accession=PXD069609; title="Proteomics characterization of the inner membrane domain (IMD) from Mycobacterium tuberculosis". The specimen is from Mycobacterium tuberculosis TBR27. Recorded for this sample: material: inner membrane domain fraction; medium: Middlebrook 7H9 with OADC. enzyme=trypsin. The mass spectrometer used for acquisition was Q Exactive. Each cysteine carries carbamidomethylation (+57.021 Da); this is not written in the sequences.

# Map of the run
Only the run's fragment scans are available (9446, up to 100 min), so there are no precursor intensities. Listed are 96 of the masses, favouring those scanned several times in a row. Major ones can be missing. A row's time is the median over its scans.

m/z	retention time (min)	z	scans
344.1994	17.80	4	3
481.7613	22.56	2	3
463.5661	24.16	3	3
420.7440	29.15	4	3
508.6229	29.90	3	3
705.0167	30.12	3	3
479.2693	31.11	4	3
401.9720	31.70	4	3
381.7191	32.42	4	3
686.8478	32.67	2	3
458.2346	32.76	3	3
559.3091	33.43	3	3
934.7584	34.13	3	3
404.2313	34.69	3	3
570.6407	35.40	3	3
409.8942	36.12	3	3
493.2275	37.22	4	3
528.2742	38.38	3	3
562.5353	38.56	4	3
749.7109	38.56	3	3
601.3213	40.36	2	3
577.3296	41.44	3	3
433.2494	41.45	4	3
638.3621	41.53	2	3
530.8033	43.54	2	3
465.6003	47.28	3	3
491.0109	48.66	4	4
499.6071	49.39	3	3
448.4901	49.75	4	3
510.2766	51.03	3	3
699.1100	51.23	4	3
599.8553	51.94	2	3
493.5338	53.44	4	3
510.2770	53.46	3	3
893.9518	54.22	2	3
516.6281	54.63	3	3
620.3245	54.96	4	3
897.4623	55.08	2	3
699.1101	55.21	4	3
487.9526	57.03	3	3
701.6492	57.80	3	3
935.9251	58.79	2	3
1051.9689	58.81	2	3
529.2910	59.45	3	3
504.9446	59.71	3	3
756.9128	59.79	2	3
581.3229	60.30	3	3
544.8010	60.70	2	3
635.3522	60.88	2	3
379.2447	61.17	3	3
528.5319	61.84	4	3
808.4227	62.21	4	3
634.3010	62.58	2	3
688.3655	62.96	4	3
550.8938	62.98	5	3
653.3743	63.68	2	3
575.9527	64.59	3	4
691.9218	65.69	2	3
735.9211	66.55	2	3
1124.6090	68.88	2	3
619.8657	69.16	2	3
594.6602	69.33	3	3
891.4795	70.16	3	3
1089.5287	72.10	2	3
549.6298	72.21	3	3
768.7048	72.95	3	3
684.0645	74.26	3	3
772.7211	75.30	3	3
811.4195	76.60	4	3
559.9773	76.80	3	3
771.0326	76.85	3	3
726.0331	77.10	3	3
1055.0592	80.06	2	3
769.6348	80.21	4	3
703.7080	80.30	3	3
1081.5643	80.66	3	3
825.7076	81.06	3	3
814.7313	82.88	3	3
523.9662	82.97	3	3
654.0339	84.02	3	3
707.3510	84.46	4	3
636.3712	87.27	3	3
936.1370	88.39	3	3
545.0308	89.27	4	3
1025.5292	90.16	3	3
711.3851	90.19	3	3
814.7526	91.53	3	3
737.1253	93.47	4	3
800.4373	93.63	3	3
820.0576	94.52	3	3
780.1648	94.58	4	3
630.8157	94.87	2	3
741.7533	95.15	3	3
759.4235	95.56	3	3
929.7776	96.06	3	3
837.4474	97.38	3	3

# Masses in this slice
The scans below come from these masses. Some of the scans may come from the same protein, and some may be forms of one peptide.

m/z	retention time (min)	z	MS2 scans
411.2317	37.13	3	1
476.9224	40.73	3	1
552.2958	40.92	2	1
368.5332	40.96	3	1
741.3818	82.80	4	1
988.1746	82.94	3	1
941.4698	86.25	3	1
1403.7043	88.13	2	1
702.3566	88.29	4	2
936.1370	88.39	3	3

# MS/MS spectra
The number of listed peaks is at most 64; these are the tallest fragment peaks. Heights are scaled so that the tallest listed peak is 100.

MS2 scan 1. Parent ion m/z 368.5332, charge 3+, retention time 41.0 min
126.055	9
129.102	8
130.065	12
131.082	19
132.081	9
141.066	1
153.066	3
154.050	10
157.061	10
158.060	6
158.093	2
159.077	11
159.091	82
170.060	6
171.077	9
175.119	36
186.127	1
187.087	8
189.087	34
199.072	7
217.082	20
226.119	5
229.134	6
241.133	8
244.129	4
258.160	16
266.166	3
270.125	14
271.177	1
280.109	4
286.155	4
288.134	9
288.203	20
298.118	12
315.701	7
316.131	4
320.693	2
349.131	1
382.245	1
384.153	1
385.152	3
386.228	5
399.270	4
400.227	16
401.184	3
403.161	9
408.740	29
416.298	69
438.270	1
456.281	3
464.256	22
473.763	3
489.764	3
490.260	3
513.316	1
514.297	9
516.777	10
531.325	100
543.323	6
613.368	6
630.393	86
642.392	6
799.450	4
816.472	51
What each peak is:
531.325  y4
630.393  y5
159.091  W immonium
416.298  y3
816.472  y6
175.119  y1
189.087  int(SE-CO)
408.740  y6^2
464.256  y7-H2O^2
217.082  int(SE)
288.203  y2
131.082  a2
400.227  y6-NH3^2
258.160  int(WV-CO)
298.118  int(EW-H2O)
159.077  b2
516.777  y8^2
403.161  int(SEW)
288.134  int(EW-CO)
514.297  y4-NH3
199.072  int(SE-H2O)
315.701  y5^2
613.368  y5-NH3
316.131  int(EW)
286.155  int(WV)
399.270  y3-NH3
799.450  y6-NH3
244.129  int(DK)
266.166  y4^2
385.152  int(SEW-H2O)
401.184  int(WVD)
456.281  int(VDKL)
158.093  y1-NH3
271.177  y2-NH3
513.316  y4-H2O
141.066  b2-H2O
First choice: ASEWVDKLR [99%]
Source protein: Manganese-exporting P-type ATPase (ctpC, P9WPT5)

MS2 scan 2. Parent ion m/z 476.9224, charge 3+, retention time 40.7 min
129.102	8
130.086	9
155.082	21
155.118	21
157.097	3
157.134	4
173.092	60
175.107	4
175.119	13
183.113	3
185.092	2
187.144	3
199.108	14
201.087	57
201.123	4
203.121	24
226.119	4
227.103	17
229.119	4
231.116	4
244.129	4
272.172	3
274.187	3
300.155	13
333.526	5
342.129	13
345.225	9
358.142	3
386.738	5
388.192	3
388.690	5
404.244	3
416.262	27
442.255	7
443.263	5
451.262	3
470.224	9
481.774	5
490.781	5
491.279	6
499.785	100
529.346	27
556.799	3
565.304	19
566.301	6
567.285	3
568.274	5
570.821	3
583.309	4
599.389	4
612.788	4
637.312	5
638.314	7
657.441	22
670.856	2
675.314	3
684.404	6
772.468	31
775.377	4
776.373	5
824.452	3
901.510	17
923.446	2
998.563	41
What each peak is:
499.785  y9^2
173.092  a2
201.087  b2
998.563  y9
772.468  y7
416.262  y4
529.346  y5
203.121  int(VM-CO)
657.441  y6
565.304  y10^2
227.103  int(PE)
901.510  y8
199.108  int(PE-CO)
175.119  y1
342.129  int(PED)
300.155  b3
470.224  int(PEDK)
345.225  y3
442.255  y8-H2O^2
491.279  y9-H2O^2 13C
386.738  y7^2
490.781  y9-H2O^2
201.123  int(EV-CO)
231.116  int(VM)
229.119  int(EV)
244.129  int(DK)
583.309  int(PEDKL)
274.187  y2
451.262  y8^2
358.142  int(MPE)
First choice: AEVMPEDKLAAVR [99%]
Source protein: Manganese-exporting P-type ATPase (ctpC, P9WPT5)

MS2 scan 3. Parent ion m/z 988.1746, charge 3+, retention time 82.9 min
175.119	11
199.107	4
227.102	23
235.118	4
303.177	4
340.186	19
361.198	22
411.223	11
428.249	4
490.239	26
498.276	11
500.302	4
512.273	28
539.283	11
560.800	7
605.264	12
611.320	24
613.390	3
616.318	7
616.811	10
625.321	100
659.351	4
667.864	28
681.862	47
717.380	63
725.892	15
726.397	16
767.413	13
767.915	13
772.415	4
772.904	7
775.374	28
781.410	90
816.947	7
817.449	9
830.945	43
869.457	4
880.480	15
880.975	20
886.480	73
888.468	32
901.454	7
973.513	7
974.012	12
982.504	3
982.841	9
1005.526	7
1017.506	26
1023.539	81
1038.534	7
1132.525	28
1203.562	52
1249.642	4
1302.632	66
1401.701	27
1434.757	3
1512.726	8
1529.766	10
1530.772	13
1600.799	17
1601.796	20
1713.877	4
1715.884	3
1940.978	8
What each peak is:
625.321  b11^2
781.410  b14^2
1023.539  b9
886.480  b8
1302.632  y11
717.380  b13^2
1203.562  y10
681.862  b12^2
830.945  b15^2
512.273  b9^2
775.374  y6
1132.525  y9
1401.701  y12
1017.506  y8
490.239  y3
227.102  int(PE)
361.198  y2
1601.796  y14 13C
880.975  b16^2 13C
340.186  int(PEI)
1600.799  y14
880.480  b16^2
1530.772  y13 13C
974.012  b18^2 13C
605.264  y4
175.119  y1
539.283  int(PEIAQ)
411.223  int(PEIA)
1529.766  y13
616.811  b11-NH3^2
982.841  parent-NH3^3 13C
1512.726  y13-NH3
560.800  b10^2
973.513  b18^2
772.904  b14-NH3^2
616.318  b11-H2O^2
1005.526  b9-H2O
199.107  int(PE-CO)
1249.642  b11
1713.877  y15
500.302  b4
869.457  b8-NH3
235.118  int(HP)
613.390  b5
982.504  parent-NH3^3
First choice: RIVMLTGDHPEIAQVVADELGIDEWR [99%]
Source protein: Manganese-exporting P-type ATPase (ctpC, P9WPT5)

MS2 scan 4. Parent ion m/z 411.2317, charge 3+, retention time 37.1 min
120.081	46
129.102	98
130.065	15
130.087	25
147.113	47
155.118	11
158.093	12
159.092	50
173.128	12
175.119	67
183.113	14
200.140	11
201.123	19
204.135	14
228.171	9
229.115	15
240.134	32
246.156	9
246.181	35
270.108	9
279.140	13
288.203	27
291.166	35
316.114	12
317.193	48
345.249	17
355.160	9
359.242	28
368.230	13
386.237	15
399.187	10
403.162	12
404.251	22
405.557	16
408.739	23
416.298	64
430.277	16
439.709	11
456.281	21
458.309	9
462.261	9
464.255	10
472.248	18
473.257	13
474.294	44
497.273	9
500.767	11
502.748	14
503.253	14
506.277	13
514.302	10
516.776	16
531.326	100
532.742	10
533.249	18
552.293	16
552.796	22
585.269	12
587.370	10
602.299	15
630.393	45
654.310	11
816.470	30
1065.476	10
Relative to scan 1, this peptide measures about 128.10 Da heavier. Recurring here: that scan's y1, y2, y3, y4, y5, y6, y6^2 and y8^2.
What each peak is:
531.326  y4
175.119  y1
416.298  y3
159.092  W immonium
630.393  y5
816.470  y6
288.203  y2
408.739  y6^2
552.796  y9^2 13C
456.281  int(VDKL)
516.776  y8^2
405.557  parent-NH3^3
552.293  y9^2
602.299  b5
183.113  b2-NH3
473.257  y7^2
403.162  int(SEW)
585.269  b5-NH3
158.093  y1-NH3
200.140  b2
399.187  b4-NH3
514.302  y4-NH3
464.255  y7-H2O^2
First choice: KASEWVDKLR [99%]
Source protein: Manganese-exporting P-type ATPase (ctpC, P9WPT5)

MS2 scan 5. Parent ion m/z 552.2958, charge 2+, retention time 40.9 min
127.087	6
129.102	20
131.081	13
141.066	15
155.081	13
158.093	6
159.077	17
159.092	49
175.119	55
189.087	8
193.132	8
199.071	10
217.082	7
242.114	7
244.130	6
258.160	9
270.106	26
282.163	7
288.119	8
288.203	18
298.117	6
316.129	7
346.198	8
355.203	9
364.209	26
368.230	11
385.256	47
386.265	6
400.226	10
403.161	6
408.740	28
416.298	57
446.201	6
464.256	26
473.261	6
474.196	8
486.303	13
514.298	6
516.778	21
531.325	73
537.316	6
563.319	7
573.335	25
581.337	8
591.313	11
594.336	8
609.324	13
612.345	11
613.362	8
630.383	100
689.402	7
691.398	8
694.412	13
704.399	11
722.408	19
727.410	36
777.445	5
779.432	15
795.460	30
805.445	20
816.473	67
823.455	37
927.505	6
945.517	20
The same neutral mass as scan 1, in a different charge state and at about the same time. The peaks in common include scan 1's b2, y1, y2, y3, y4, y6, y6^2 and y8^2.
What each peak is:
531.325  y4
816.473  y6
416.298  y3
175.119  y1
159.092  W immonium
408.740  y6^2
464.256  y7-H2O^2
270.106  b3-H2O
516.778  y8^2
945.517  y7
288.203  y2
159.077  b2
141.066  b2-H2O
131.081  a2
400.226  y6-NH3^2
199.071  int(SE-H2O)
189.087  int(SE-CO)
288.119  b3
474.196  b4
613.362  y5-NH3
316.129  int(EW)
217.082  int(SE)
514.298  y4-NH3
403.161  int(SEW)
473.261  y7^2
244.130  int(DK)
927.505  y7-H2O
158.093  y1-NH3
298.117  int(EW-H2O)
446.201  a4
First choice: ASEWVDKLR [99%]
Source protein: Manganese-exporting P-type ATPase (ctpC, P9WPT5)

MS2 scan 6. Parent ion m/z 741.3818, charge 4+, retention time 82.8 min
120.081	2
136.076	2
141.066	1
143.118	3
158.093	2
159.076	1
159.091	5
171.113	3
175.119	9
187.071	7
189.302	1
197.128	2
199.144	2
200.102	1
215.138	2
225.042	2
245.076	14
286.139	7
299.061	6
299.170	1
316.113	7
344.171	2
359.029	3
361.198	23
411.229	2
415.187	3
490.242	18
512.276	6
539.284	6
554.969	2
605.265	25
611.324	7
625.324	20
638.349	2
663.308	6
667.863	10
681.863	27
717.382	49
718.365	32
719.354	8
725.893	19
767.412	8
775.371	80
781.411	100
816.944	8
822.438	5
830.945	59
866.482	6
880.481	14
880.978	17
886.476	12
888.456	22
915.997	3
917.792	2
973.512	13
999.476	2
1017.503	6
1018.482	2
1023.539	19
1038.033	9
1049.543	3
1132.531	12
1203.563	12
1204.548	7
Same neutral mass as scan 3, in a different charge state and at about the same time. Shared peaks include scan 3's y1, y2, y3, y4, y6, y8, y9 and y10.
What each peak is:
781.411  b14^2
775.371  y6
830.945  b15^2
717.382  b13^2
681.863  b12^2
605.265  y4
361.198  y2
888.456  y7
625.324  b11^2
1023.539  b9
490.242  y3
880.978  b16^2 13C
245.076  int(DE)
880.481  b16^2
973.512  b18^2
1203.563  y10
886.476  b8
1132.531  y9
175.119  y1
1038.033  b19^2
286.139  int(VAD)
316.113  int(ADE)
1204.548  y10 13C
187.071  int(AD)
512.276  b9^2
1017.503  y8
539.284  int(PEIAQ)
159.091  W immonium
822.438  b15-NH3^2
171.113  int(VA)
915.997  b17^2
143.118  int(VA-CO)
415.187  int(VADE)
411.229  int(PEIA)
344.171  y2-NH3
638.349  int(PEIAQV)
215.138  int(LT)
199.144  int(VV)
158.093  y1-NH3
197.128  int(LT-H2O)
200.102  int(AQ)
299.170  int(AQV)
141.066  int(TG-H2O)
159.076  int(TG)
First choice: RIVMLTGDHPEIAQVVADELGIDEWR [99%]
Source protein: Manganese-exporting P-type ATPase (ctpC, P9WPT5)

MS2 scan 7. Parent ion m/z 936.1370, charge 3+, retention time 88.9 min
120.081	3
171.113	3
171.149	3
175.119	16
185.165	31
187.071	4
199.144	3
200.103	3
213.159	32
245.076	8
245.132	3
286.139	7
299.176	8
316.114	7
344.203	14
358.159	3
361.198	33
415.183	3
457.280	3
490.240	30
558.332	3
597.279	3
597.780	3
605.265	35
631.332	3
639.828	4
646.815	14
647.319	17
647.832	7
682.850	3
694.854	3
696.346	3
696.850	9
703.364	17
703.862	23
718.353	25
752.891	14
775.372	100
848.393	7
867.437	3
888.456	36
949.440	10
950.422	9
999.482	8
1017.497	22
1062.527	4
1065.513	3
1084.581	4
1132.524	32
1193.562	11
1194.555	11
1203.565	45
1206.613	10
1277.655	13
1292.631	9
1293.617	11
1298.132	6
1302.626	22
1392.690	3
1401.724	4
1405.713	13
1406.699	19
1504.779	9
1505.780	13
Relative to scan 6, the neutral mass is about 156.11 Da lighter. Recurring here: scan 6's y2, y3, y4, y6, y7, y8, y9 and y10. Moved by the same mass, divided by the ion's charge: scan 6's b9 to 867.437 (b8 here), b14^2 to 703.364 (b13^2 here), b15^2 to 752.891 (b14^2 here).
What each peak is:
775.372  y6
1203.565  y10
888.456  y7
605.265  y4
361.198  y2
213.159  b2
1132.524  y9
185.165  a2
490.240  y3
718.353  y5
703.862  b13^2 13C
1302.626  y11
1017.497  y8
1406.699  b13 13C
703.364  b13^2
175.119  y1
752.891  b14^2
344.203  b3
1405.713  b13
1277.655  b12
1505.780  b14 13C
1206.613  b11
1504.779  b14
299.176  int(AQV)
245.076  int(DE)
999.482  y8-H2O
316.114  int(ADE)
286.139  int(VAD)
187.071  int(AD)
694.854  b13-NH3^2
245.132  int(ML)
867.437  b8
457.280  b4
171.113  int(VA)
415.183  int(VADE)
171.149  int(VV-CO)
200.103  int(AQ)
358.159  int(DEL)
558.332  b5
199.144  int(VV)
First choice: IVMLTGDHPEIAQVVADELGIDEWR [99%]
Source protein: Manganese-exporting P-type ATPase (ctpC, P9WPT5)

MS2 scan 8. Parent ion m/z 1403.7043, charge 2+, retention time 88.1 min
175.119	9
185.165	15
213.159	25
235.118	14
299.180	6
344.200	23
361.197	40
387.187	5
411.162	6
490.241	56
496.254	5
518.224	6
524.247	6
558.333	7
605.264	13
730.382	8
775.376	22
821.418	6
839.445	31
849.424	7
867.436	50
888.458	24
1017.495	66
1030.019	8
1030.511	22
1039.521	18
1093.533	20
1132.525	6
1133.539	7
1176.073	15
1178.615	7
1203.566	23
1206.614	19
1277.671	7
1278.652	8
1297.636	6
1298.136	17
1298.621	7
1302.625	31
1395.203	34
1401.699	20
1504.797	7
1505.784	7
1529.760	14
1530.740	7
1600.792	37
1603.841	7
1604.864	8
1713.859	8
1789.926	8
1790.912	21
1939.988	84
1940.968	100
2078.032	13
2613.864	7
The same neutral mass as scan 7, at another charge. Shared peaks include scan 7's y3, y4, y6, y7, y8, y9, y10 and y11.
What each peak is:
1940.968  y17 13C
1939.988  y17
1017.495  y8
490.241  y3
867.436  b8
361.197  y2
1600.792  y14
1395.203  parent-NH3^2
839.445  a8
1302.625  y11
213.159  b2
888.458  y7
1203.566  y10
344.200  b3
1030.511  y18-NH3^2
775.376  y6
1093.533  b10
1401.699  y12
1206.614  b11
1298.136  y23^2 13C
185.165  a2
1529.760  y13
235.118  int(HP)
605.264  y4
175.119  y1
1789.926  b17
1030.019  y18-H2O^2
1604.864  b15 13C
730.382  b7
1713.859  y15
1505.784  b14 13C
849.424  b8-H2O
1133.539  y9 13C
1178.615  a11
1277.671  b12
1298.621  y23^2 13C2
1603.841  b15
558.333  b5
1504.797  b14
1530.740  y13 13C
1132.525  y9
411.162  int(TGDH)
1297.636  y23^2
387.187  int(LTGD)
First choice: IVMLTGDHPEIAQVVADELGIDEWR [99%]
Source protein: Manganese-exporting P-type ATPase (ctpC, P9WPT5)

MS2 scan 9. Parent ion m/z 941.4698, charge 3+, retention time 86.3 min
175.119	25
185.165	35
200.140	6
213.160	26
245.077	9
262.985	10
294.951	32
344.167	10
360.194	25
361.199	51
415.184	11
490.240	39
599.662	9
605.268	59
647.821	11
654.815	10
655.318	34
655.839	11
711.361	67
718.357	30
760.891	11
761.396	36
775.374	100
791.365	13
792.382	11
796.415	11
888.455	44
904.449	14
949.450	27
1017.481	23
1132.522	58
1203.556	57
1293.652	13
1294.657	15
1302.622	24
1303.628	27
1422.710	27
Against scan 8, this peptide measures about 15.99 Da heavier. Shared peaks include scan 8's y2, y3, y4, y6, y7, y9, y10 and y11. Shifted by that mass: that scan's b3 to 360.194, b12 to 1293.652.
What each peak is:
775.374  y6
711.361  b13^2
605.268  y4
1132.522  y9
1203.556  y10
361.199  y2
888.455  y7
490.240  y3
185.165  a2
718.357  y5
1303.628  y11 13C
213.160  b2
360.194  b3
175.119  y1
1302.622  y11
1294.657  b12 13C
1293.652  b12
792.382  y14-NH3^2
415.184  int(VADE)
760.891  b14^2
344.167  y2-NH3
245.077  int(DE)
First choice: IVM[+15.9949]LTGDHPEIAQVVADELGIDEWR [99%]
Source protein: Manganese-exporting P-type ATPase (ctpC, P9WPT5)

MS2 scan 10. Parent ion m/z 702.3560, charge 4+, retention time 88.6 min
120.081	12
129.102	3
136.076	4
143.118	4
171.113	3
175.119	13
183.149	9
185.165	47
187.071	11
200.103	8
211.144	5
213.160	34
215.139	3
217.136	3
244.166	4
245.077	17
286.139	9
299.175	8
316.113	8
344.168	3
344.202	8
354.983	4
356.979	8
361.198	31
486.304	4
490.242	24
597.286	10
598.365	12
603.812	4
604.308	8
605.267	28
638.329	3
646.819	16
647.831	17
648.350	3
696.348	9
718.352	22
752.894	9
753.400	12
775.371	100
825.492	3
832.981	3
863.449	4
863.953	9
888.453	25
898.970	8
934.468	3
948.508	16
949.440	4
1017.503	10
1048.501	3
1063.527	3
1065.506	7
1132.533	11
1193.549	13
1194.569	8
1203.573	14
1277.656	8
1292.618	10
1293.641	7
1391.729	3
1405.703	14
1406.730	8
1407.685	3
The same neutral mass as scan 8, at another charge and at about the same time. Shared peaks include scan 8's y2, y3, y4, y6, y7, y8, y9 and y10.
What each peak is:
775.371  y6
185.165  a2
213.160  b2
361.198  y2
605.267  y4
888.453  y7
490.242  y3
718.352  y5
245.077  int(DE)
1405.703  b13
1203.573  y10
175.119  y1
753.400  b14^2 13C
187.071  int(AD)
1132.533  y9
1017.503  y8
752.894  b14^2
286.139  int(VAD)
299.175  int(AQV)
1277.656  b12
316.113  int(ADE)
200.103  int(AQ)
344.202  b3
603.812  b11^2
143.118  int(VA-CO)
215.139  int(LT)
171.113  int(VA)
344.168  y2-NH3
First choice: IVMLTGDHPEIAQVVADELGIDEWR [99%]
Source protein: Manganese-exporting P-type ATPase (ctpC, P9WPT5)

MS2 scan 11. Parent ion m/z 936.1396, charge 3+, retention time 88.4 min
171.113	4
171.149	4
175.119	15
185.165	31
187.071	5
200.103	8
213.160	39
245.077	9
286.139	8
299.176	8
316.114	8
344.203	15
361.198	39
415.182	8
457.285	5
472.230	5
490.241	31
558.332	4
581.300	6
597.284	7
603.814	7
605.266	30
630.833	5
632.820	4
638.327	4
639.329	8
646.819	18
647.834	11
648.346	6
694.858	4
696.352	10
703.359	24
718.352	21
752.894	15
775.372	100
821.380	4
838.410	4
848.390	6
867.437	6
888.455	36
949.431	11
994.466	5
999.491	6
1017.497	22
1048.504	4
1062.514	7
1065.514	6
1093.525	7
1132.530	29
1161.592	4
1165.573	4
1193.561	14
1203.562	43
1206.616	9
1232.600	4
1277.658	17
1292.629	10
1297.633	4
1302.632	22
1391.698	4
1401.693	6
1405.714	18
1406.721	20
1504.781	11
The same neutral mass as scan 10, at another charge and at about the same time. Shared peaks include scan 10's y3, y4, y5, y6, y7, y8, y9 and y10.
What each peak is:
775.372  y6
1203.562  y10
213.160  b2
361.198  y2
888.455  y7
185.165  a2
490.241  y3
605.266  y4
1132.530  y9
703.359  b13^2
1017.497  y8
1302.632  y11
718.352  y5
1406.721  b13 13C
1405.714  b13
1277.658  b12
344.203  b3
175.119  y1
752.894  b14^2
1504.781  b14
245.077  int(DE)
1206.616  b11
299.176  int(AQV)
316.114  int(ADE)
415.182  int(VADE)
286.139  int(VAD)
639.329  b12^2
200.103  int(AQ)
603.814  b11^2
1093.525  b10
867.437  b8
999.491  y8-H2O
1401.693  y12
457.285  b4
187.071  int(AD)
472.230  y3-H2O
558.332  b5
1297.633  y23^2
171.113  int(VA)
First choice: IVMLTGDHPEIAQVVADELGIDEWR [99%]
Source protein: Manganese-exporting P-type ATPase (ctpC, P9WPT5)

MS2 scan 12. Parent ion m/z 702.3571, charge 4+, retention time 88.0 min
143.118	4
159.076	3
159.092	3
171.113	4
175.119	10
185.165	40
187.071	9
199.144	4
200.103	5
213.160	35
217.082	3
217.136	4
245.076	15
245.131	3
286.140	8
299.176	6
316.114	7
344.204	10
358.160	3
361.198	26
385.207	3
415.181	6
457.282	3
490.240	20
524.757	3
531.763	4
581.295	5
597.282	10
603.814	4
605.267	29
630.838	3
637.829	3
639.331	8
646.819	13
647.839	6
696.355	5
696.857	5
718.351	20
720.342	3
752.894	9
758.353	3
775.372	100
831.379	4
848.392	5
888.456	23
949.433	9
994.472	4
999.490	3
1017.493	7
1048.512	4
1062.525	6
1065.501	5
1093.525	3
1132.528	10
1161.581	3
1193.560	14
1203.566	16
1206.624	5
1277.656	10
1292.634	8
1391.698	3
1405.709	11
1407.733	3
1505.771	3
Same neutral mass as scan 11, at another charge and at about the same time. The peaks in common include that scan's y3, y4, y5, y6, y7, y8, y9 and y10.
What each peak is:
775.372  y6
185.165  a2
213.160  b2
605.267  y4
361.198  y2
888.456  y7
718.351  y5
490.240  y3
1203.566  y10
245.076  int(DE)
1405.709  b13
1132.528  y9
175.119  y1
344.204  b3
1277.656  b12
752.894  b14^2
187.071  int(AD)
286.140  int(VAD)
639.331  b12^2
1017.493  y8
316.114  int(ADE)
299.176  int(AQV)
415.181  int(VADE)
1206.624  b11
200.103  int(AQ)
199.144  int(VV)
603.814  b11^2
143.118  int(VA-CO)
171.113  int(VA)
217.136  int(ML-CO)
1093.525  b10
245.131  int(ML)
457.282  b4
358.160  int(DEL)
159.092  W immonium
385.207  int(VVAD)
758.353  y6-NH3
999.490  y8-H2O
217.082  int(DE-CO)
159.076  int(TG)
First choice: IVMLTGDHPEIAQVVADELGIDEWR [99%]
Source protein: Manganese-exporting P-type ATPase (ctpC, P9WPT5)

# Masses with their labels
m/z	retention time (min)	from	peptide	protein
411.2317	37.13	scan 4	KASEWVDKLR	ctpC
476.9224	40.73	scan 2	AEVMPEDKLAAVR	ctpC
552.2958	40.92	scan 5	ASEWVDKLR	ctpC
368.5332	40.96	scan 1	ASEWVDKLR	ctpC
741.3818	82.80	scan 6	RIVMLTGDHPEIAQVVADELGIDEWR	ctpC
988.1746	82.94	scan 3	RIVMLTGDHPEIAQVVADELGIDEWR	ctpC
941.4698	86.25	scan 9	IVM[+15.9949]LTGDHPEIAQVVADELGIDEWR	ctpC
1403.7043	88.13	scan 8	IVMLTGDHPEIAQVVADELGIDEWR	ctpC
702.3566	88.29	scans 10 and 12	IVMLTGDHPEIAQVVADELGIDEWR	ctpC
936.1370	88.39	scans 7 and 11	IVMLTGDHPEIAQVVADELGIDEWR	ctpC

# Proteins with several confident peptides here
- Scans 1, 2, 3, 4, 5, 6, 7, 8, 9, 10, 11 and 12: 5 peptides of Manganese-exporting P-type ATPase (ctpC, P9WPT5). These scans cover residues 506-515 and 558-596 of its 718 residues.